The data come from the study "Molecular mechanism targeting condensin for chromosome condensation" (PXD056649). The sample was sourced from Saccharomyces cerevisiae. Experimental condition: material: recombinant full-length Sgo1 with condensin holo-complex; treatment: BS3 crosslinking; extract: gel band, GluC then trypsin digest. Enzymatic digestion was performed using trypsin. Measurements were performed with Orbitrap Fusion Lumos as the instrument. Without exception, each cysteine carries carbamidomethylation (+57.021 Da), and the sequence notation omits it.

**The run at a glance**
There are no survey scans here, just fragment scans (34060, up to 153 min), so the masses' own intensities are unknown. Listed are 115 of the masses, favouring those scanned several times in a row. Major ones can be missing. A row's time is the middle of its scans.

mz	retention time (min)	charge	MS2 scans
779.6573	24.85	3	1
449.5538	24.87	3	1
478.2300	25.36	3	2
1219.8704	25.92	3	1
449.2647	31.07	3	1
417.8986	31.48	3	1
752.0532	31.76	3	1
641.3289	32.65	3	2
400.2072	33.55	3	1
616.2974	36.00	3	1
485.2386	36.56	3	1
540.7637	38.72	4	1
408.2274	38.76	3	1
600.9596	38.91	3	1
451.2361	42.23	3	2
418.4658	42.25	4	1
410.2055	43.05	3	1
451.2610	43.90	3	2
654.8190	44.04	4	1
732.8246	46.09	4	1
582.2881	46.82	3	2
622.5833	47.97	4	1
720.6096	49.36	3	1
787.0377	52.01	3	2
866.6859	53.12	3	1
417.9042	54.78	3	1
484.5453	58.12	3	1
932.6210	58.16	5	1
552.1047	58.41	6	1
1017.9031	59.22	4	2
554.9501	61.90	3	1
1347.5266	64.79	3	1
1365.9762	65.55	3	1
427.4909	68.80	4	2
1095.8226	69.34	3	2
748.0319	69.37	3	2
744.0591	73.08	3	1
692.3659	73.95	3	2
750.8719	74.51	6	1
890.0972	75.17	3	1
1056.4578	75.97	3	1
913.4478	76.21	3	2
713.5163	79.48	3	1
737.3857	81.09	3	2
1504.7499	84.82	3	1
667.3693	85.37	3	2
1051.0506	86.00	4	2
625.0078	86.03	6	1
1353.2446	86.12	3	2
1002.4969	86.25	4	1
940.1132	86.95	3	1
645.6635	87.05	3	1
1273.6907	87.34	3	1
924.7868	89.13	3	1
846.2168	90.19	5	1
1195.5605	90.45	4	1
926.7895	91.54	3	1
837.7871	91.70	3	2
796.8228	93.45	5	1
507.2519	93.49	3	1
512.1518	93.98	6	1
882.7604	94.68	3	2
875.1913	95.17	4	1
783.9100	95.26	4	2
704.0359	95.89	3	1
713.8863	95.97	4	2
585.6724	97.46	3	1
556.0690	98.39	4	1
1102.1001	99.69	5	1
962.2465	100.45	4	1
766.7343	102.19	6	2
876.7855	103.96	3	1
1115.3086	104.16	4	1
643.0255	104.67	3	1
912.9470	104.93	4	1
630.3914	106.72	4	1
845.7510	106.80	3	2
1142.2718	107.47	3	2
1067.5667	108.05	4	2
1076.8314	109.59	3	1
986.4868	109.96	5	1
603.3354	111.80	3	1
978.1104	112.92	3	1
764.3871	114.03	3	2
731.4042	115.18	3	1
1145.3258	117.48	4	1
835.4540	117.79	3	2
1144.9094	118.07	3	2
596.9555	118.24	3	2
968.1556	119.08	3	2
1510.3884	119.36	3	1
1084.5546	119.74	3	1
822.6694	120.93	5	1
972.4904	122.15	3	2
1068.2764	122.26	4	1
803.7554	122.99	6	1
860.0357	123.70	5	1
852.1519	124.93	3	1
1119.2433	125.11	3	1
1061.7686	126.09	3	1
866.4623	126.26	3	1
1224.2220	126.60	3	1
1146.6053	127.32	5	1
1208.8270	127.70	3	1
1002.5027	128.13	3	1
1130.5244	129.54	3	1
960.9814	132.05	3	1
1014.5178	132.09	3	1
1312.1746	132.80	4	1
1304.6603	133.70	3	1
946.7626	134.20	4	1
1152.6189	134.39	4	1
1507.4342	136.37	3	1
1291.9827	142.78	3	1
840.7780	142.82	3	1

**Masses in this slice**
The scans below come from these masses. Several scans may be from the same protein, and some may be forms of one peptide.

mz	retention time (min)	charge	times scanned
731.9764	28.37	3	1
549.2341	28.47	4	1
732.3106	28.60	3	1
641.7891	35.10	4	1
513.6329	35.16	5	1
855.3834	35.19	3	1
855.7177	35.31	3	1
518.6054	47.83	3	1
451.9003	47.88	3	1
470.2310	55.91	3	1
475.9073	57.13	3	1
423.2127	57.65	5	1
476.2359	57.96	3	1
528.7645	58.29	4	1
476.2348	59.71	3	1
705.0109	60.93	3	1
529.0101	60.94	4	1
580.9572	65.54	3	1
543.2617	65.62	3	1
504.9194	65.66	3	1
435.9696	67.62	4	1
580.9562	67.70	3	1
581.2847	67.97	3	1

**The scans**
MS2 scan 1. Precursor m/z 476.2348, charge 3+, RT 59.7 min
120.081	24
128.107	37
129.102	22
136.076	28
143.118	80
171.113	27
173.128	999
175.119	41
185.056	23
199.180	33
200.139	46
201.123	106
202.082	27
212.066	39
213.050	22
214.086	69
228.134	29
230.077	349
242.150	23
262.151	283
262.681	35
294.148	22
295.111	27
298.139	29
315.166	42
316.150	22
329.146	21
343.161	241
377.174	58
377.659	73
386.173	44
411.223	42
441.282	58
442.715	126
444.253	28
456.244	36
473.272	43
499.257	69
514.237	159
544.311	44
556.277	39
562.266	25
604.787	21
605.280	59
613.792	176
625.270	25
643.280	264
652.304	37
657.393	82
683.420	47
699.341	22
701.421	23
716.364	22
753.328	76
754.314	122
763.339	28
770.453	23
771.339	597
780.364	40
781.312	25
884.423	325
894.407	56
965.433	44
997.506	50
Fragment annotation: a2 173.13 | y1 175.12 | internal NL-CO 200.14 | b2 201.12 | internal N[+0.9840]N-CO 202.08 | internal NL 228.13 | internal N[+0.9840]N 230.08 | internal IQ 242.15 | y2 262.15 | b3-H2O 298.14 | b3 316.15 | internal IN[+0.9840]N 343.16 | y3 377.17 | y6-NH3++ 377.66 | y6++ 386.17 | y7++ 442.72 | internal IN[+0.9840]NL 456.24 | y8++ 499.26 | y4 514.24 | y9++ 556.28 | y10-H2O++ 604.79 | y10-NH3++ 605.28 | y10++ 613.79 | y5-H2O 625.27 | y5 643.28 | y6-H2O 753.33 | y6-NH3 754.31 | y6 771.34 | y7 884.42 | y8 997.51
Shortlist: {"SIN[+0.9840]NLIQEHDSR": 0.95, "SINN[+0.9840]LIQEHDSR": 0.05}
Protein: Condensin complex subunit 2 (BRN1, P38170)

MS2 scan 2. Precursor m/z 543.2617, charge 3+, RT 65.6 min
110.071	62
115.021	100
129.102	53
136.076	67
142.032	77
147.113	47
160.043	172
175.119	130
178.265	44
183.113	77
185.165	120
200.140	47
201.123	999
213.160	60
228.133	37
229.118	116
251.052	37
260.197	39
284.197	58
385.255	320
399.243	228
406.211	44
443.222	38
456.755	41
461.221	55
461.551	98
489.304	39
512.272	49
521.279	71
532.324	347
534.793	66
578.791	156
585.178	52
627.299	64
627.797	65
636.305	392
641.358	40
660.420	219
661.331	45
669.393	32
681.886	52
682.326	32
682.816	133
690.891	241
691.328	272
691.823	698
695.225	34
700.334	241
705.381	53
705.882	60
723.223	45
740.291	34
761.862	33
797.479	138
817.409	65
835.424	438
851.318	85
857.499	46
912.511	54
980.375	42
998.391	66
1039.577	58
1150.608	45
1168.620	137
Fragment annotation: immonium H 110.07 | y1 175.12 | a2 201.12 | b2 229.12 | y3 385.26 | y6++ 399.24 | y7++ 456.76 | y8-H2O++ 512.27 | y8++ 521.28 | y4 532.32 | y9++ 578.79 | y10-H2O++ 627.30 | y10-NH3++ 627.80 | y10++ 636.31 | y5 660.42 | y11-H2O++ 691.33 | y11-NH3++ 691.82 | y11++ 700.33 | y6 797.48 | y7 912.51
Shortlist: {"DLQDDEDHKFPIR": 0.99}
Protein: Condensin complex subunit 2 (BRN1, P38170)

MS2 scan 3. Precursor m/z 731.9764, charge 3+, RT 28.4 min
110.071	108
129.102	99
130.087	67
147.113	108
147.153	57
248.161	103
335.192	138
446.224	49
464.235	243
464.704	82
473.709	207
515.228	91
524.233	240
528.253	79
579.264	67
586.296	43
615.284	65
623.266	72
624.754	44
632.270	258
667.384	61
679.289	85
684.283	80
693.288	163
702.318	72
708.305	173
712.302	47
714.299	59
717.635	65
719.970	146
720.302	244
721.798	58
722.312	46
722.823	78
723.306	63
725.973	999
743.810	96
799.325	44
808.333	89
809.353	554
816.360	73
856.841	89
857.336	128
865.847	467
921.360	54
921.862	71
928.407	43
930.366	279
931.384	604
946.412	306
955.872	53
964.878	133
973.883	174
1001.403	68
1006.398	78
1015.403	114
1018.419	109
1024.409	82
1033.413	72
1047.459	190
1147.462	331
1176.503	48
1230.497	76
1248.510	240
Fragment annotation: immonium H 110.07 | y1-H2O 129.10 | y1-NH3 130.09 | y1 147.11 | y2 248.16 | y3 335.19 | y4-H2O 446.22 | y4 464.24 | y8-H2O++ 464.70 | y8++ 473.71 | y9-H2O++ 515.23 | y9++ 524.23 | b4 528.25 | y5 579.26 | b5 615.28 | y11-H2O++ 623.27 | b11++ 624.75 | y11++ 632.27 | b12-H2O++ 684.28 | b12++ 693.29 | b6 702.32 | y6 708.31 | precursor-H2O+++ 725.97 | b13++ 743.81 | b14++ 808.33 | y7 809.35 | b7 816.36 | b15-H2O++ 856.84 | b15-NH3++ 857.34 | b15++ 865.85 | b16-H2O++ 921.36 | b16-NH3++ 921.86 | y8-H2O 928.41 | b16++ 930.37 | b8 931.38 | y8 946.41 | b17-H2O++ 964.88 | b17++ 973.88 | b18-H2O++ 1015.40 | b9 1018.42 | b18++ 1024.41 | y9 1047.46 | b10 1147.46 | y10 1176.50 | b11-H2O 1230.50 | b11 1248.51
Shortlist: {"NREQSSNDSETHTEDESTK": 0.98}
Protein: Condensin complex subunit 2 (BRN1, P38170)

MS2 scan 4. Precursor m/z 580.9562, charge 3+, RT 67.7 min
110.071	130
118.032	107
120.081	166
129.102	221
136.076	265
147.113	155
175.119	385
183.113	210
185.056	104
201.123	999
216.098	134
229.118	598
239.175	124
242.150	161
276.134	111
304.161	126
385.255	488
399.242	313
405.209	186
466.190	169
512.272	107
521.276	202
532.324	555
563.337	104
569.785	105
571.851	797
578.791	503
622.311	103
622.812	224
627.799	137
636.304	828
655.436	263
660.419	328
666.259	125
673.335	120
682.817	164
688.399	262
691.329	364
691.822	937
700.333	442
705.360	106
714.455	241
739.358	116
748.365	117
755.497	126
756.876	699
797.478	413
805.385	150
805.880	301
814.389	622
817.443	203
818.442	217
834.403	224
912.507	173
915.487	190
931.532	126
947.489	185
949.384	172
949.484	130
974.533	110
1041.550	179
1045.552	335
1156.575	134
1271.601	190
Compared with scan 2, the neutral mass is about 113.08 Da heavier. Recurring here: scan 2's y5, y6, y6++, y7, y8++, y9++, y10++ and y11++.
Fragment annotation: immonium H 110.07 | immonium F 120.08 | y1 175.12 | a2 201.12 | b2 229.12 | internal LQ 242.15 | y3 385.26 | y6++ 399.24 | y8-H2O++ 512.27 | y8++ 521.28 | y4 532.32 | y9-H2O++ 569.79 | y9++ 578.79 | y10++ 636.30 | y5 660.42 | y11-H2O++ 691.33 | y11-NH3++ 691.82 | y11++ 700.33 | y12-NH3++ 748.37 | y12++ 756.88 | y6 797.48 | y13-H2O++ 805.39 | y13-NH3++ 805.88 | y13++ 814.39 | y7 912.51 | y8 1041.55 | y9 1156.58 | y10 1271.60
Shortlist: {"LDLQDDEDHKFPIR": 0.99}
Protein: Condensin complex subunit 2 (BRN1, P38170)

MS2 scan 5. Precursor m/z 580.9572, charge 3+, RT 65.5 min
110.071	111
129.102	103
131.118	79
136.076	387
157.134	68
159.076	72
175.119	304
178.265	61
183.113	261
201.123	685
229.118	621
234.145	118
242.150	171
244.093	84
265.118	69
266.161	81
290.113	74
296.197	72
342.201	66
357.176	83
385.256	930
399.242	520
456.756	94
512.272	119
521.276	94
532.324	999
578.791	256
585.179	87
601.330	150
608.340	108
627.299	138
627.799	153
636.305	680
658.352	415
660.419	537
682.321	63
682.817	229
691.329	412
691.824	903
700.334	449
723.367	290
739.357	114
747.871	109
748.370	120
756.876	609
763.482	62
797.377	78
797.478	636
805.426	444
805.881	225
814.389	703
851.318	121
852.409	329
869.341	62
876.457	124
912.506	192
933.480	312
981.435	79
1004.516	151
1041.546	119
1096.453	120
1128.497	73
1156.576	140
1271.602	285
Same precursor as scan 4, but 2 min earlier. Recurring here: scan 4's y8++, y9, y9++, y10, y10++, y11++, y12++ and y13++.
Fragment annotation: immonium H 110.07 | y1 175.12 | a2 201.12 | b2 229.12 | internal LQ 242.15 | internal QD 244.09 | internal HK 266.16 | b3 342.20 | internal DLQ 357.18 | y3 385.26 | y6++ 399.24 | y7++ 456.76 | y8-H2O++ 512.27 | y8++ 521.28 | y4 532.32 | y9++ 578.79 | y10-H2O++ 627.30 | y10-H2O++ 13C 627.80 | y10++ 636.31 | y5 660.42 | y11-H2O++ 691.33 | y11-NH3++ 691.82 | y11++ 700.33 | y12-H2O++ 747.87 | y12-NH3++ 748.37 | y12++ 756.88 | y6 797.48 | y13-NH3++ 805.88 | y13++ 814.39 | y7 912.51 | y8 1041.55 | y9 1156.58 | y10 1271.60
Shortlist: {"LDLQDDEDHKFPIR": 0.99}
Protein: Condensin complex subunit 2 (BRN1, P38170)

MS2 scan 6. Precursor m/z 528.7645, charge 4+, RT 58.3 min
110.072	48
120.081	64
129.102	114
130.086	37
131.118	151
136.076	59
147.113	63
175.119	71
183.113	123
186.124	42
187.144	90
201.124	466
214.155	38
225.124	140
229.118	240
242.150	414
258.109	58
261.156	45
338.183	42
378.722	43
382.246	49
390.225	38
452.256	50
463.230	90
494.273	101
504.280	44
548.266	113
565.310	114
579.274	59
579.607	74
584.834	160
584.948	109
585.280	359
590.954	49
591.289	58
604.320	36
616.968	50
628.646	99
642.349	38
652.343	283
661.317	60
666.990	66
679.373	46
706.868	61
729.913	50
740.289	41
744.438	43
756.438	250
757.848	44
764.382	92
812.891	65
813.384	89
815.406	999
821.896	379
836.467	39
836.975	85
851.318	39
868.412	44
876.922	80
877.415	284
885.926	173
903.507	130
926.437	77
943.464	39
Relative to scan 5, the neutral mass is about 371.18 Da heavier. Shared peaks include scan 5's b2. Shifted by that mass, divided by the ion's charge: scan 5's y3 to 756.44 (y6 here), y4 to 903.51 (y7 here), y6++ to 584.83 (y9++ here), y7++ to 642.35 (y10++ here), y8++ to 706.87 (y11++ here).
Fragment annotation: immonium H 110.07 | immonium F 120.08 | y1-H2O 129.10 | y1-NH3 130.09 | y1 147.11 | a2 201.12 | internal LQ-CO 214.16 | b2 229.12 | internal LQ 242.15 | y2 261.16 | y6++ 378.72 | y9+++ 390.23 | y7++ 452.26 | y13+++ 548.27 | y9++ 584.83 | y14+++ 590.95 | y14+++ 13C 591.29 | y15+++ 628.65 | y10++ 642.35 | y16+++ 666.99 | y11++ 706.87 | y6 756.44 | y12++ 764.38 | y13-H2O++ 812.89 | y13-NH3++ 813.38 | y13++ 821.90 | y14-H2O++ 876.92 | y14-NH3++ 877.42 | y14++ 885.93 | y7 903.51
Shortlist: {"LDLQDDEDHKFPIRENK": 0.99}
Protein: Condensin complex subunit 2 (BRN1, P38170)

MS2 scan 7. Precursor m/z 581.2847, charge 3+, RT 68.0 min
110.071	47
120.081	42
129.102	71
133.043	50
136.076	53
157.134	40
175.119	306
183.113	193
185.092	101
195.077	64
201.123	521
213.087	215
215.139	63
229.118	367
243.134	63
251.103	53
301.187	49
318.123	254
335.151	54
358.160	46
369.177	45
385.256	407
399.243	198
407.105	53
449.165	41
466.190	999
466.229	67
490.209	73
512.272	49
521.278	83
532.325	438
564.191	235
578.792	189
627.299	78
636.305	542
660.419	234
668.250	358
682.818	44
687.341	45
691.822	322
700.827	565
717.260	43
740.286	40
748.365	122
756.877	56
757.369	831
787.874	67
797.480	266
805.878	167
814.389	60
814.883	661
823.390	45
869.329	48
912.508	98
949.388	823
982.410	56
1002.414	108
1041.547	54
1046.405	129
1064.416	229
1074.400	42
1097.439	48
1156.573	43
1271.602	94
Against scan 5, this peptide measures about 0.98 Da heavier. Shared peaks include scan 5's y6++, y7, y8, y8++, y9, y9++, y10 and y10++. Moved by the same mass, divided by the ion's charge: scan 5's y11++ to 700.83, y12++ to 757.37, y13++ to 814.88.
Fragment annotation: immonium H 110.07 | immonium F 120.08 | y1 175.12 | a2 201.12 | internal LQ[+0.9840]-CO 215.14 | b2 229.12 | internal LQ[+0.9840] 243.13 | internal DLQ[+0.9840] 358.16 | y3 385.26 | y6++ 399.24 | y8-H2O++ 512.27 | y8++ 521.28 | y4 532.33 | y9++ 578.79 | y10-H2O++ 627.30 | y10++ 636.31 | y5 660.42 | y11-H2O++ 691.82 | y11++ 700.83 | y12-H2O++ 748.37 | y12++ 757.37 | y6 797.48 | y13-H2O++ 805.88 | y13++ 814.88 | y7 912.51 | y8 1041.55 | b9-H2O 1064.42 | y9 1156.57 | y10 1271.60
Shortlist: {"LDLQ[+0.9840]DDEDHKFPIR": 0.99}
Protein: Condensin complex subunit 2 (BRN1, P38170)

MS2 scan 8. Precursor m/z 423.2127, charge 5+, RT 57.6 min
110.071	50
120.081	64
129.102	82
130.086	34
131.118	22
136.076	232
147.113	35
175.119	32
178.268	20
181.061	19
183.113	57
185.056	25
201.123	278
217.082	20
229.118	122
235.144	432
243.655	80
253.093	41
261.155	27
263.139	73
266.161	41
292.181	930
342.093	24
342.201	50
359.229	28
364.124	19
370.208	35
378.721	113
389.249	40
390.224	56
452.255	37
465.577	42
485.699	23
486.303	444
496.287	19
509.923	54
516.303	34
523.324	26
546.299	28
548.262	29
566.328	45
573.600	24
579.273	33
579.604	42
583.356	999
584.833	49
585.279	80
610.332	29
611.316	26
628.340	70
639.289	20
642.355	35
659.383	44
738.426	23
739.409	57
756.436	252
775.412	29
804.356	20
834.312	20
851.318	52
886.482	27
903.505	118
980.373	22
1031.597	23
Same neutral mass as scan 6, in a different charge state. Shared peaks include that scan's y2, y6, y6++, y7, y7++, y9++, y9+++ and y13+++.
Fragment annotation: immonium H 110.07 | immonium F 120.08 | y1-H2O 129.10 | y1-NH3 130.09 | y1 147.11 | a2 201.12 | b2 229.12 | y2 261.16 | b3 342.20 | y6-NH3++ 370.21 | y6++ 378.72 | y9+++ 390.22 | y7++ 452.26 | internal KFPI 486.30 | internal PIRE 496.29 | y12+++ 509.92 | y8++ 516.30 | y4 546.30 | y13+++ 548.26 | y9++ 584.83 | internal PIREN 610.33 | y5 659.38 | y6-H2O 738.43 | y6-NH3 739.41 | y6 756.44 | y7-NH3 886.48 | y7 903.51 | y8 1031.60
Shortlist: {"LDLQDDEDHKFPIRENK": 0.99}
Protein: Condensin complex subunit 2 (BRN1, P38170)

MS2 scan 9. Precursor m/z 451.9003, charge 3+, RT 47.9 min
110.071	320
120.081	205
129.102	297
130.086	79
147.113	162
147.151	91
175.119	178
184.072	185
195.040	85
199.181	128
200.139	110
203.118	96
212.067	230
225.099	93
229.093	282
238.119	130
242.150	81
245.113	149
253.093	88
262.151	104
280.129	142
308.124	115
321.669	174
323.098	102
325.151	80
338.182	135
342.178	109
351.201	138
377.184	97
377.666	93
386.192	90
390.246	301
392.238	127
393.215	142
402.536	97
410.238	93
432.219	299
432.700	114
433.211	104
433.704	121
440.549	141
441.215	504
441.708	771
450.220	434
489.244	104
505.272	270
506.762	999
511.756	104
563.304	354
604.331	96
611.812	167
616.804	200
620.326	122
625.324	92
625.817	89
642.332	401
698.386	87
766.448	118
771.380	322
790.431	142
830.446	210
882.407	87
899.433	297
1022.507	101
Fragment annotation: immonium H 110.07 | y1-H2O 129.10 | y1-NH3 130.09 | y1 147.11 | b2-NH3 212.07 | internal HD-CO 225.10 | b2 229.09 | internal IQ 242.15 | internal HD 253.09 | y5++ 321.67 | b3-NH3 325.15 | b3 342.18 | y6-H2O++ 377.18 | y6++ 386.19 | y3 390.25 | y7-H2O++ 441.22 | y7-NH3++ 441.71 | y7++ 450.22 | y4 505.27 | y8++ 506.76 | y9++ 563.30 | y10-NH3++ 611.81 | y10++ 620.33 | y5 642.33 | y6 771.38 | y7-NH3 882.41 | y7 899.43
Shortlist: {"NNLIQEHDSRK": 0.99}
Protein: Condensin complex subunit 2 (BRN1, P38170)

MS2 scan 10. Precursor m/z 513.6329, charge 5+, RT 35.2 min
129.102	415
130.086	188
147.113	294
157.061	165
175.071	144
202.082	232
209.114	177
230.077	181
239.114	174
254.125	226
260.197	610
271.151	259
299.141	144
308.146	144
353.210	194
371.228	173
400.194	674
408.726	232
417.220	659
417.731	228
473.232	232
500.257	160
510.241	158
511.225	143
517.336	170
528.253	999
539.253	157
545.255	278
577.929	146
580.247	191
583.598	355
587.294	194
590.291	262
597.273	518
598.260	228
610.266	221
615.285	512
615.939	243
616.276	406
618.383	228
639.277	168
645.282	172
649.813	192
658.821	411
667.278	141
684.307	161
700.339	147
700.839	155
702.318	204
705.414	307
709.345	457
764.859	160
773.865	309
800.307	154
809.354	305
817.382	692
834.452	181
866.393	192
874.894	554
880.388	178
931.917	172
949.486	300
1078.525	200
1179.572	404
Relative to scan 3, this peptide measures about 370.22 Da heavier. The peaks in common include that scan's b4, b5, b6 and y1. Moved by the same mass: that scan's y2 to 618.38 (y5 here), y3 to 705.41 (y6 here), y4 to 834.45 (y7 here), y5 to 949.49 (y8 here), y6 to 1078.53 (y9 here).
Fragment annotation: y1-H2O 129.10 | y1-NH3 130.09 | y1 147.11 | internal SS-H2O 157.06 | internal SS 175.07 | internal SN 202.08 | internal ND 230.08 | internal TH 239.11 | b2-NH3 254.13 | y2 260.20 | b2 271.15 | b5-H2O++ 299.14 | b5++ 308.15 | y6++ 353.21 | y3-H2O 371.23 | b3 400.19 | y7-H2O++ 408.73 | y7++ 417.73 | y12+++ 473.23 | a4 500.26 | b4-H2O 510.24 | b4-NH3 511.23 | y4 517.34 | b4 528.25 | y14+++ 545.26 | y15+++ 583.60 | y10++ 590.29 | b5-H2O 597.27 | b5-NH3 598.26 | b5 615.29 | y5 618.38 | y11-H2O++ 649.81 | y11++ 658.82 | b6-H2O 684.31 | y12-H2O++ 700.34 | y12-H2O++ 13C 700.84 | b6 702.32 | y6 705.41 | y12++ 709.35 | y13-H2O++ 764.86 | y13++ 773.87 | y14++ 817.38 | y7 834.45 | y15++ 874.89 | y16++ 931.92 | y8 949.49 | y9 1078.53 | y10 1179.57
Shortlist: {"NREQSSNDSETHTEDESTKELK": 0.99}
Protein: Condensin complex subunit 2 (BRN1, P38170)

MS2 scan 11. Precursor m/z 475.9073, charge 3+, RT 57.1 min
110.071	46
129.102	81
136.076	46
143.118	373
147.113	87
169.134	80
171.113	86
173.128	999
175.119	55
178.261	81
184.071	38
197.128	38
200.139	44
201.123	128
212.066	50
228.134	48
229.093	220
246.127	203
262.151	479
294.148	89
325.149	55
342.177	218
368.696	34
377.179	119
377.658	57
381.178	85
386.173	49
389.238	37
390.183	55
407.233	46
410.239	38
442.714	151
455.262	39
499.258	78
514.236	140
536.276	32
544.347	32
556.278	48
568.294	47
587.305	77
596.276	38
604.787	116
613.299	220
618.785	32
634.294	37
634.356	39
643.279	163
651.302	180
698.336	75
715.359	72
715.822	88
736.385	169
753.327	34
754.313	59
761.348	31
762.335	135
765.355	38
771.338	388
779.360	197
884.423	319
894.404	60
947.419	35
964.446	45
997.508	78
Relative to scan 1, this peptide measures about 0.98 Da lighter. The peaks in common include scan 1's y5, y6, y6++, y7, y7++, y8, y8++ and y9++. Moved by the same mass, divided by the ion's charge: scan 1's y10++ to 613.30.
Fragment annotation: immonium H 110.07 | a2 173.13 | y1 175.12 | internal IN-CO 200.14 | b2 201.12 | internal IN 228.13 | internal NN 229.09 | y2 262.15 | internal INN 342.18 | y3 377.18 | y6-NH3++ 377.66 | y6++ 386.17 | y7++ 442.71 | internal INNL 455.26 | y8++ 499.26 | y4 514.24 | y9++ 556.28 | y10-NH3++ 604.79 | y10++ 613.30 | y5 643.28 | y6-H2O 753.33 | y6-NH3 754.31 | y6 771.34 | y7 884.42 | y8 997.51
Shortlist: {"SINNLIQEHDSR": 0.99}
Protein: Condensin complex subunit 2 (BRN1, P38170)

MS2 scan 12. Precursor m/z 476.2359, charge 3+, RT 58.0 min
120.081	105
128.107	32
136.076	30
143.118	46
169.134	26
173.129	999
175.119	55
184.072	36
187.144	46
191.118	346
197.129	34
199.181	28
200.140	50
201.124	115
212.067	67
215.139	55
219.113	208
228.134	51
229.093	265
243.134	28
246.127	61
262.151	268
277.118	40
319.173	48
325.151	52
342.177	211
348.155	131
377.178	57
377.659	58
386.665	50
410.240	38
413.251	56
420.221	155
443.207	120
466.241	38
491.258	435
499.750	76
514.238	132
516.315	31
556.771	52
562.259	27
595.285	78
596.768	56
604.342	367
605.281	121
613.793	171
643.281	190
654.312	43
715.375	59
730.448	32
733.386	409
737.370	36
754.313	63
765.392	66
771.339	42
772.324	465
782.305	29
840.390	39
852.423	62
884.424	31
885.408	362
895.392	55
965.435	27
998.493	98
The same precursor as scan 1, but 2 min earlier. A modification may sit on another residue here, which would move the fragments between the two sites. Recurring here: that scan's b2, y1, y2, y3, y4, y5 and y10++.
Fragment annotation: a2 173.13 | y1 175.12 | internal IN-CO 200.14 | b2 201.12 | internal IQ[+0.9840]-CO 215.14 | internal IN 228.13 | internal NN 229.09 | internal IQ[+0.9840] 243.13 | y2 262.15 | internal INN 342.18 | y3 377.18 | y6-H2O++ 377.66 | y6++ 386.67 | y7++ 443.21 | y8++ 499.75 | y4 514.24 | y9++ 556.77 | y10-NH3++ 605.28 | y10++ 613.79 | y5 643.28 | y6-H2O 754.31 | y6 772.32 | y7 885.41 | y8 998.49
Shortlist: {"SINNLIQ[+0.9840]EHDSR": 0.99}
Protein: Condensin complex subunit 2 (BRN1, P38170)

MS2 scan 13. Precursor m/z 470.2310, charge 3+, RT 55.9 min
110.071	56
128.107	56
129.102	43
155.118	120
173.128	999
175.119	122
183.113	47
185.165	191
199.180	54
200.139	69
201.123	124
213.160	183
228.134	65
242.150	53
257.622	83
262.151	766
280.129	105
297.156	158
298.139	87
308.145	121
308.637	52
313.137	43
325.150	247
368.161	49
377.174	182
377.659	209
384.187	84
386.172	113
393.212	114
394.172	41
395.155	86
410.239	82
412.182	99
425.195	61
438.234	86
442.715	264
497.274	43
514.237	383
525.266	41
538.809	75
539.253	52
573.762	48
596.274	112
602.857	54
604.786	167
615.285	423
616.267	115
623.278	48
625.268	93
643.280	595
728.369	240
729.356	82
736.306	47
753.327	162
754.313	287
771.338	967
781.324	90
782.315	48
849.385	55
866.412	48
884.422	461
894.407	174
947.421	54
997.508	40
Relative to scan 11, this peptide measures about 17.03 Da lighter. The peaks in common include scan 11's y3, y4, y5, y6, y6++, y7, y7++ and y8. Shifted by that mass, divided by the ion's charge: that scan's y10++ to 604.79.
Fragment annotation: immonium H 110.07 | a2 173.13 | y1 175.12 | b2-H2O 183.11 | internal NL-CO 200.14 | b2 201.12 | internal NL 228.13 | internal IQ 242.15 | y4++ 257.62 | y2 262.15 | b3-H2O 280.13 | b3 298.14 | y5-H2O++ 313.14 | internal IN[-17.0265]N 325.15 | y3 377.17 | y6-NH3++ 377.66 | a4 384.19 | y6++ 386.17 | b4-H2O 394.17 | b4-NH3 395.16 | b4 412.18 | internal IN[-17.0265]NL 438.23 | y7++ 442.72 | a5 497.27 | y4 514.24 | b5 525.27 | y10-NH3++ 596.27 | y10++ 604.79 | y5-H2O 625.27 | y5 643.28 | y6-H2O 753.33 | y6-NH3 754.31 | y6 771.34 | y7-H2O 866.41 | y7 884.42 | y8 997.51
Shortlist: {"SIN[-17.0265]NLIQEHDSR": 0.60, "SINN[-17.0265]LIQEHDSR": 0.15}
Protein: Condensin complex subunit 2 (BRN1, P38170), if the peptide is right

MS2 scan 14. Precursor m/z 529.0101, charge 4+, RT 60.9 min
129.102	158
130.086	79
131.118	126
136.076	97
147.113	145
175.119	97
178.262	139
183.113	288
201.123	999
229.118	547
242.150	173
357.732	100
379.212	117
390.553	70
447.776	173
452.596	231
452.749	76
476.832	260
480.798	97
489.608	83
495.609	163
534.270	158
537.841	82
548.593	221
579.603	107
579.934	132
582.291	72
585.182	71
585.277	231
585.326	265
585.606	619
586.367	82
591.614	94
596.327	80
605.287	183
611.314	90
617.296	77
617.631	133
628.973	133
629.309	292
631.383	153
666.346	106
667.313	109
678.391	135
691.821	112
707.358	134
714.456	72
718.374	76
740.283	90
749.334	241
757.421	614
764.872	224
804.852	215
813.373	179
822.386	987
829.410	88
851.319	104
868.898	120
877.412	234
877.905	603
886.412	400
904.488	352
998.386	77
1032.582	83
Compared with scan 6, this peptide measures about 0.98 Da heavier. Recurring here: that scan's b2 and y1. Shifted by that mass, divided by the ion's charge: scan 6's y6 to 757.42, y6++ to 379.21, y7 to 904.49, y7++ to 452.75, y9++ to 585.33.
Fragment annotation: y1-H2O 129.10 | y1-NH3 130.09 | y1 147.11 | a2 201.12 | b2 229.12 | internal LQ 242.15 | y6++ 379.21 | y9+++ 390.55 | y7++ 452.75 | y13+++ 548.59 | y9++ 585.33 | internal PIREN[+0.9840] 611.31 | y15+++ 628.97 | y15+++ 13C 629.31 | y16+++ 667.31 | y11++ 707.36 | y6 757.42 | y12++ 764.87 | y13-H2O++ 813.37 | y13++ 822.39 | y14-H2O++ 877.41 | y14-NH3++ 877.91 | y14++ 886.41 | y7 904.49 | y8 1032.58
Shortlist: {"LDLQDDEDHKFPIREN[+0.9840]K": 0.90}
Protein: Condensin complex subunit 2 (BRN1, P38170)

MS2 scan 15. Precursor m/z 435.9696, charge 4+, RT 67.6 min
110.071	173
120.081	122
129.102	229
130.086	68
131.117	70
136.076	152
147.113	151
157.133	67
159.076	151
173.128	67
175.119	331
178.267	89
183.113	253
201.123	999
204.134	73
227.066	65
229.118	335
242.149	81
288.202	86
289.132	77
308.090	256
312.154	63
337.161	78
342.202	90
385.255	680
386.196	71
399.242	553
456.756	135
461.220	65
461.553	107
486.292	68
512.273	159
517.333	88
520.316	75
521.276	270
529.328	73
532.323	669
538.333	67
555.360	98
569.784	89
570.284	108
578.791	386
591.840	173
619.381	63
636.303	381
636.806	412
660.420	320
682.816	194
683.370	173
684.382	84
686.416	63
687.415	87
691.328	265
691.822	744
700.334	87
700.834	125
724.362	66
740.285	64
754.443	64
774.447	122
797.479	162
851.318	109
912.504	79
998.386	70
Same neutral mass as scan 5, at another charge, but 2 min later. Shared peaks include scan 5's y6, y6++, y7, y7++, y8++, y9++, y10++ and y11++.
Fragment annotation: immonium H 110.07 | immonium F 120.08 | y1 175.12 | a2 201.12 | b2 229.12 | internal LQ 242.15 | y2 288.20 | b3 342.20 | y3 385.26 | y9+++ 386.20 | y6++ 399.24 | y7++ 456.76 | y8-H2O++ 512.27 | y8++ 521.28 | y4 532.32 | y9-H2O++ 569.78 | y9-H2O++ 13C 570.28 | y9++ 578.79 | y10++ 636.30 | y10++ 13C 636.81 | y5 660.42 | y11-H2O++ 691.33 | y11-NH3++ 691.82 | y11++ 700.33 | y11++ 13C 700.83 | y6 797.48 | y7 912.50
Shortlist: {"LDLQDDEDHKFPIR": 0.99}
Protein: Condensin complex subunit 2 (BRN1, P38170)

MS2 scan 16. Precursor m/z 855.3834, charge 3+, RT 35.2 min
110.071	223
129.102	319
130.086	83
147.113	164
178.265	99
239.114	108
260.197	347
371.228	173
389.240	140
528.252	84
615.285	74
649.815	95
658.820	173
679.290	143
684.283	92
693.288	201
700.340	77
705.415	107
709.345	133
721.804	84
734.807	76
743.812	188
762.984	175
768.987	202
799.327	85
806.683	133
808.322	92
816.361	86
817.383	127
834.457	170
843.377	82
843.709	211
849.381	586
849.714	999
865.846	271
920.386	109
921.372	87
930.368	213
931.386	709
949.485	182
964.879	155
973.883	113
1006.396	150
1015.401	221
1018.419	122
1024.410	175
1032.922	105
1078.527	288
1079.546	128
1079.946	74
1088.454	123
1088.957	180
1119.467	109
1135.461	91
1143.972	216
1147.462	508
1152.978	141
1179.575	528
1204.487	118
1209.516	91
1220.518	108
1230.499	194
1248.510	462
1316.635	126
The same neutral mass as scan 10, in a different charge state and at about the same time. Recurring here: that scan's y6, y7, y8, y9, y10, y11++, y12++ and y14++.
Fragment annotation: immonium H 110.07 | y1-H2O 129.10 | y1-NH3 130.09 | y1 147.11 | internal TH 239.11 | y2 260.20 | y3-H2O 371.23 | y3 389.24 | b4 528.25 | b5 615.29 | y11-H2O++ 649.82 | y11++ 658.82 | b12-H2O++ 684.28 | b12++ 693.29 | y12-H2O++ 700.34 | y6 705.42 | y12++ 709.35 | b13-H2O++ 734.81 | b13++ 743.81 | b7-NH3 799.33 | b7 816.36 | y14++ 817.38 | y7 834.46 | precursor-H2O+++ 849.38 | precursor-NH3+++ 849.71 | b15++ 865.85 | b16++ 930.37 | b8 931.39 | y8 949.49 | b17-H2O++ 964.88 | b17++ 973.88 | b18-H2O++ 1015.40 | b9 1018.42 | b18++ 1024.41 | y9 1078.53 | b19-NH3++ 1079.95 | b19++ 1088.45 | b19++ 13C 1088.96 | a10 1119.47 | b20-H2O++ 1143.97 | b10 1147.46 | b20++ 1152.98 | y10 1179.58 | b21++ 1209.52 | a11 1220.52 | b11-H2O 1230.50 | b11 1248.51 | y11 1316.64
Shortlist: {"NREQSSNDSETHTEDESTKELK": 0.99}
Protein: Condensin complex subunit 2 (BRN1, P38170)

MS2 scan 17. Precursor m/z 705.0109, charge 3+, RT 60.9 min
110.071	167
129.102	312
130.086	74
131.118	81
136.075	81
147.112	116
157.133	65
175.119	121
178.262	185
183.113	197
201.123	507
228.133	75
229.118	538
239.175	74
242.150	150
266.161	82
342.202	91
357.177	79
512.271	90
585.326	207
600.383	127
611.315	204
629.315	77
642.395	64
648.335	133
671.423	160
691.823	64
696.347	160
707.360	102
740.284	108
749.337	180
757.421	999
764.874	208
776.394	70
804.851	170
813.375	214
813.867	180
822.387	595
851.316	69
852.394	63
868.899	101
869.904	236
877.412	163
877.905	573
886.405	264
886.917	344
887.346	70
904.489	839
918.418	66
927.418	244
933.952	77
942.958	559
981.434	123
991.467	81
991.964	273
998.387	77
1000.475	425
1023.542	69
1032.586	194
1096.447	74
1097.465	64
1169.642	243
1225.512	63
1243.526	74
The same neutral mass as scan 14, at another charge and at about the same time. The peaks in common include that scan's y1, y6, y7, y8, y9++, y11++, y12++ and y13++.
Fragment annotation: immonium H 110.07 | y1-H2O 129.10 | y1-NH3 130.09 | y1 147.11 | a2 201.12 | b2 229.12 | internal LQ 242.15 | internal HK 266.16 | b3 342.20 | internal DLQ 357.18 | y9++ 585.33 | internal PIREN[+0.9840] 611.32 | y11++ 707.36 | y6 757.42 | y12++ 764.87 | y13-H2O++ 813.38 | y13-NH3++ 813.87 | y13++ 822.39 | y14-H2O++ 877.41 | y14-NH3++ 877.91 | y7 904.49 | y15-H2O++ 933.95 | y15++ 942.96 | y16-H2O++ 991.47 | y16-NH3++ 991.96 | y16++ 1000.48 | y8 1032.59 | y9 1169.64
Shortlist: {"LDLQDDEDHKFPIREN[+0.9840]K": 0.90}
Protein: Condensin complex subunit 2 (BRN1, P38170)

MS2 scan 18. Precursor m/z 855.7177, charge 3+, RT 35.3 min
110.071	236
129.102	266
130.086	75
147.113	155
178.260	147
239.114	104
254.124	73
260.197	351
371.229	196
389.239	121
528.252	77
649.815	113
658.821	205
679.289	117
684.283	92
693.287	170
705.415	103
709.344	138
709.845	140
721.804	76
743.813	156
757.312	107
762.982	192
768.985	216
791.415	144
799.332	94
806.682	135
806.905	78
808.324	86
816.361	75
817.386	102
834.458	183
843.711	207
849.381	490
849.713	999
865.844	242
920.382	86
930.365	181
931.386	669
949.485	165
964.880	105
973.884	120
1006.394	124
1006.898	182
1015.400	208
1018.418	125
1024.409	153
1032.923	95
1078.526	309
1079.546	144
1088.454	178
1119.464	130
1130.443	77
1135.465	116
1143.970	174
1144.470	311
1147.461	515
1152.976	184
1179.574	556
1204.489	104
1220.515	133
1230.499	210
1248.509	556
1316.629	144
Fragment annotation: immonium H 110.07 | y1-H2O 129.10 | y1-NH3 130.09 | y1 147.11 | internal TH 239.11 | b2-NH3 254.12 | y2 260.20 | y3-H2O 371.23 | y3 389.24 | b4 528.25 | y11-H2O++ 649.82 | y11++ 658.82 | b12-H2O++ 684.28 | b12++ 693.29 | y6 705.42 | y12++ 709.34 | y12++ 13C 709.85 | b13++ 743.81 | b7-NH3 799.33 | b7 816.36 | y14++ 817.39 | y7 834.46 | precursor-H2O+++ 849.38 | precursor-NH3+++ 849.71 | b15++ 865.84 | b16++ 930.37 | b8 931.39 | y8 949.49 | b17-H2O++ 964.88 | b17++ 973.88 | b18-H2O++ 1015.40 | b9 1018.42 | b18++ 1024.41 | y9 1078.53 | b19++ 1088.45 | a10 1119.46 | b10-NH3 1130.44 | b20-H2O++ 1143.97 | b20-NH3++ 1144.47 | b10 1147.46 | b20++ 1152.98 | y10 1179.57 | a11 1220.52 | b11-H2O 1230.50 | b11 1248.51 | y11 1316.63
Shortlist: {"NREQSSNDSETHTEDESTKELK picked at isotope +1": 0.99}
Protein: Condensin complex subunit 2 (BRN1, P38170)

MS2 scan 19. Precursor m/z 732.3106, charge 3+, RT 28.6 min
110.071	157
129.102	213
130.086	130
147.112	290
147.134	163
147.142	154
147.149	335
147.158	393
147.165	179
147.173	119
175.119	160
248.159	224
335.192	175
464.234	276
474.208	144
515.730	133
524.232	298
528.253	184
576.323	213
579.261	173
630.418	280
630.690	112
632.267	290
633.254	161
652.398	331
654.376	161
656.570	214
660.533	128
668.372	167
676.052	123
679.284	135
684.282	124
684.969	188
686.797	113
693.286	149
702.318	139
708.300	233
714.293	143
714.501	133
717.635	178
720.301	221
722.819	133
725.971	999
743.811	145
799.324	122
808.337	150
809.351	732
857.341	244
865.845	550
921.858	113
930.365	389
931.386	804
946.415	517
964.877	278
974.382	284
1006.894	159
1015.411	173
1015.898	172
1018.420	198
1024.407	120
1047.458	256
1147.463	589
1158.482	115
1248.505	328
Fragment annotation: immonium H 110.07 | y1-H2O 129.10 | y1-NH3 130.09 | y1 147.11 | y2 248.16 | y3 335.19 | y4 464.23 | y9++ 524.23 | b4 528.25 | y5 579.26 | y11++ 632.27 | b12-H2O++ 684.28 | b12++ 693.29 | b6 702.32 | y6 708.30 | precursor-H2O+++ 725.97 | b13++ 743.81 | b14++ 808.34 | y7 809.35 | b15++ 865.85 | b16-NH3++ 921.86 | b16++ 930.37 | b8 931.39 | y8 946.42 | b17-H2O++ 964.88 | b18-NH3++ 1015.90 | b9 1018.42 | b18++ 1024.41 | y9 1047.46 | b10 1147.46 | y10-H2O 1158.48 | b11 1248.51
Shortlist: {"NREQSSNDSETHTEDESTK picked at isotope +1": 0.99}
Protein: Condensin complex subunit 2 (BRN1, P38170)

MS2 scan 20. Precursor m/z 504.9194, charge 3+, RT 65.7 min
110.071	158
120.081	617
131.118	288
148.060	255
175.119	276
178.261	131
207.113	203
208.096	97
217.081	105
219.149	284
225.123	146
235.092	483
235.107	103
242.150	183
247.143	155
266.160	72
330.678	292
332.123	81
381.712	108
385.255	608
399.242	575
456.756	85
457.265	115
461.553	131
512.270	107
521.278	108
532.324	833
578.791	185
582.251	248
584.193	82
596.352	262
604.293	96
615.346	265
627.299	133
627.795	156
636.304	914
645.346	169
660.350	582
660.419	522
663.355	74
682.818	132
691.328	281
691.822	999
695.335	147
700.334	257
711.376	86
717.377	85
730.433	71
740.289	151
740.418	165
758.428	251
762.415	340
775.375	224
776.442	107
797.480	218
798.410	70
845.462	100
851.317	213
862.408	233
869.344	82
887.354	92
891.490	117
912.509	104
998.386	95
Against scan 2, this peptide measures about 115.03 Da lighter. The peaks in common include scan 2's y6, y6++, y7, y7++, y8++, y9++, y10++ and y11++.
Fragment annotation: immonium H 110.07 | immonium F 120.08 | y1 175.12 | b2-NH3 225.12 | b2 242.15 | internal HK 266.16 | y3 385.26 | y6++ 399.24 | y7++ 456.76 | y8-H2O++ 512.27 | y8++ 521.28 | y4 532.32 | y9++ 578.79 | y10-H2O++ 627.30 | y10-NH3++ 627.80 | y10++ 636.30 | y5 660.42 | y11-H2O++ 691.33 | y11-NH3++ 691.82 | y11++ 700.33 | y6 797.48 | y7 912.51
Shortlist: {"LQDDEDHKFPIR": 0.99}
Protein: Condensin complex subunit 2 (BRN1, P38170)

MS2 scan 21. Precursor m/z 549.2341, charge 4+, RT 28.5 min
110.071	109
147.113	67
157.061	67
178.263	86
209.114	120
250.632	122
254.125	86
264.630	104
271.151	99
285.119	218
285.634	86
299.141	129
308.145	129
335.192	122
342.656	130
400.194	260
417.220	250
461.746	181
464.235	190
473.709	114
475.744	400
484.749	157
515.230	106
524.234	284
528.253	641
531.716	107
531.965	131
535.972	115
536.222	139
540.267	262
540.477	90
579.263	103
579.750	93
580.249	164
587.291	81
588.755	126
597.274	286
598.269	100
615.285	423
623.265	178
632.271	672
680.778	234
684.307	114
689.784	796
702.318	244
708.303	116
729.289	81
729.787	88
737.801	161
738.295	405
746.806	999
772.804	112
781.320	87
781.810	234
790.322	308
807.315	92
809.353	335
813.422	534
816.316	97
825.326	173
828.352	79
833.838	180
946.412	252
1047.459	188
The same neutral mass as scan 3, at another charge and at about the same time. Shared peaks include that scan's y5, y6, y7, y8, y8++, y9, y9++ and y11++.
Fragment annotation: immonium H 110.07 | y1 147.11 | b2-NH3 254.13 | b4++ 264.63 | b2 271.15 | b5-H2O++ 299.14 | b5++ 308.15 | y3 335.19 | b6-H2O++ 342.66 | b3 400.19 | y4 464.24 | y8++ 473.71 | y9-H2O++ 515.23 | y9++ 524.23 | b4 528.25 | y5 579.26 | y10-H2O++ 579.75 | a5 587.29 | y10++ 588.76 | b5-H2O 597.27 | b5 615.29 | y11-H2O++ 623.27 | y11++ 632.27 | y12-H2O++ 680.78 | b6-H2O 684.31 | y12++ 689.78 | b6 702.32 | y6 708.30 | y13-H2O++ 737.80 | y13-NH3++ 738.30 | y13++ 746.81 | y14-H2O++ 781.32 | y14-NH3++ 781.81 | y14++ 790.32 | y7 809.35 | y15-NH3++ 825.33 | y15++ 833.84 | y8 946.41 | y9 1047.46
Shortlist: {"NREQSSNDSETHTEDESTK": 0.99}
Protein: Condensin complex subunit 2 (BRN1, P38170)

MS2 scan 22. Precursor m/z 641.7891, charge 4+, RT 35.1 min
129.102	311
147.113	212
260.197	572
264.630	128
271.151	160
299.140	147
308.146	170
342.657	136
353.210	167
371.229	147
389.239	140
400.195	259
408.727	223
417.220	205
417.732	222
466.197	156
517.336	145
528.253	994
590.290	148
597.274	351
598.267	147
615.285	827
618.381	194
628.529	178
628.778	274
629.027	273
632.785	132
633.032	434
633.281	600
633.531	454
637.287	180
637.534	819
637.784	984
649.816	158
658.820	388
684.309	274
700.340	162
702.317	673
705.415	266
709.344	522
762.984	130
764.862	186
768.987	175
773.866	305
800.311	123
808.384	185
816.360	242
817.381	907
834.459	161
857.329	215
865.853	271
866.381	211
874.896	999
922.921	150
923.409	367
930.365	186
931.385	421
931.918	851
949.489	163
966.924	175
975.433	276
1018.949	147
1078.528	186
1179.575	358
The same neutral mass as scan 10, at another charge and at about the same time. Recurring here: that scan's y10, y10++, y11++, y12++, y13++, y14++, y15++ and y16++.
Fragment annotation: y1-H2O 129.10 | y1 147.11 | y2 260.20 | b4++ 264.63 | b2 271.15 | b5-H2O++ 299.14 | b5++ 308.15 | b6-H2O++ 342.66 | y6++ 353.21 | y3-H2O 371.23 | y3 389.24 | b3 400.20 | y7-H2O++ 408.73 | y7++ 417.73 | b8++ 466.20 | y4 517.34 | b4 528.25 | y10++ 590.29 | b5-H2O 597.27 | b5 615.29 | y5 618.38 | precursor-H2O++++ 637.29 | precursor-NH3++++ 637.53 | precursor-NH3++++ 13C 637.78 | y11-H2O++ 649.82 | y11++ 658.82 | b6-H2O 684.31 | y12-H2O++ 700.34 | b6 702.32 | y6 705.42 | y12++ 709.34 | y13-H2O++ 764.86 | b20+++ 768.99 | y13++ 773.87 | y14-H2O++ 808.38 | b7 816.36 | y14++ 817.38 | y7 834.46 | b15-NH3++ 857.33 | b15++ 865.85 | y15-NH3++ 866.38 | y15++ 874.90 | y16-NH3++ 923.41 | b16++ 930.37 | b8 931.39 | y16++ 931.92 | y8 949.49 | y17-NH3++ 966.92 | y17++ 975.43 | y18++ 1018.95 | y9 1078.53 | y10 1179.58
Shortlist: {"NREQSSNDSETHTEDESTKELK": 0.99}
Protein: Condensin complex subunit 2 (BRN1, P38170)

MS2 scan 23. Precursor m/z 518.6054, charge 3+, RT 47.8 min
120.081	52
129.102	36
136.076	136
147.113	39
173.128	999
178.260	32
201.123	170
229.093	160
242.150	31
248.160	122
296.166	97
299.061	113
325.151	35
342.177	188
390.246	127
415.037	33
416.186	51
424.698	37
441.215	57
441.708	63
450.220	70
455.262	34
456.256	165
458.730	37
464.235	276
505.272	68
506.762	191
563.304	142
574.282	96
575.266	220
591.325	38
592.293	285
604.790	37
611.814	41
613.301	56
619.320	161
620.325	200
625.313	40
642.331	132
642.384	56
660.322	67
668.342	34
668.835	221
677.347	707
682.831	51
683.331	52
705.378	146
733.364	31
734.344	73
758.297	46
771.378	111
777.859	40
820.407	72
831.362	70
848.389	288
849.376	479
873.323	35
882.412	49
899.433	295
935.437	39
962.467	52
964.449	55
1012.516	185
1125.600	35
Against scan 11, this peptide measures about 128.09 Da heavier. Shared peaks include scan 11's b2. Shifted by that mass: that scan's y2 to 390.25 (y3 here), y3 to 505.27 (y4 here), y4 to 642.33 (y5 here), y5 to 771.38 (y6 here), y6 to 899.43 (y7 here).
Fragment annotation: y1-H2O 129.10 | y1 147.11 | a2 173.13 | b2 201.12 | internal NN 229.09 | internal IQ 242.15 | internal INN 342.18 | y3 390.25 | y7-H2O++ 441.22 | y7-NH3++ 441.71 | y7++ 450.22 | internal INNL 455.26 | y4 505.27 | y8++ 506.76 | y9++ 563.30 | y10-NH3++ 611.81 | y10++ 620.33 | y5 642.33 | y11-H2O++ 668.34 | y11-NH3++ 668.84 | y11++ 677.35 | y6 771.38 | y7-NH3 882.41 | y7 899.43 | y8 1012.52 | y9 1125.60
Shortlist: {"SINNLIQEHDSRK": 0.99}
Protein: Condensin complex subunit 2 (BRN1, P38170)

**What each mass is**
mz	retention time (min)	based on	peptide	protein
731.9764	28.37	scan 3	NREQSSNDSETHTEDESTK	BRN1
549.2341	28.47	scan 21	NREQSSNDSETHTEDESTK	BRN1
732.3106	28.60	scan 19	NREQSSNDSETHTEDESTK picked at isotope +1	BRN1
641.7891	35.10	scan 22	NREQSSNDSETHTEDESTKELK	BRN1
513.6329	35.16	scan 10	NREQSSNDSETHTEDESTKELK	BRN1
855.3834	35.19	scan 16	NREQSSNDSETHTEDESTKELK	BRN1
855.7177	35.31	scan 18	NREQSSNDSETHTEDESTKELK picked at isotope +1	BRN1
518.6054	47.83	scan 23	SINNLIQEHDSRK	BRN1
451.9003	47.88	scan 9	NNLIQEHDSRK	BRN1
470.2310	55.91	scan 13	SIN[-17.0265]NLIQEHDSR (uncertain)	BRN1, if the peptide is right
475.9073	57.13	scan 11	SINNLIQEHDSR	BRN1
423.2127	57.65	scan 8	LDLQDDEDHKFPIRENK	BRN1
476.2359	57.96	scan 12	SINNLIQ[+0.9840]EHDSR	BRN1
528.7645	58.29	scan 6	LDLQDDEDHKFPIRENK	BRN1
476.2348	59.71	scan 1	SIN[+0.9840]NLIQEHDSR (site uncertain)	BRN1
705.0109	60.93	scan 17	LDLQDDEDHKFPIREN[+0.9840]K	BRN1
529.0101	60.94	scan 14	LDLQDDEDHKFPIREN[+0.9840]K	BRN1
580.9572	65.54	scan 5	LDLQDDEDHKFPIR	BRN1
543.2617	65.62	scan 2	DLQDDEDHKFPIR	BRN1
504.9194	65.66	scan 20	LQDDEDHKFPIR	BRN1
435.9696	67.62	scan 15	LDLQDDEDHKFPIR	BRN1
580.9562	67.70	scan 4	LDLQDDEDHKFPIR	BRN1
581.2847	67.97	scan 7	LDLQ[+0.9840]DDEDHKFPIR	BRN1

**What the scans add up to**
- Scans 1, 2, 3, 4, 5, 6, 7, 8, 9, 10, 11, 12, 14, 15, 16, 17, 18, 19, 20, 21, 22 and 23: 9 peptides of Condensin complex subunit 2 (BRN1, P38170). These scans cover residues 619-635 and 657-691 of its 754 residues. Scan 13 may belong here too.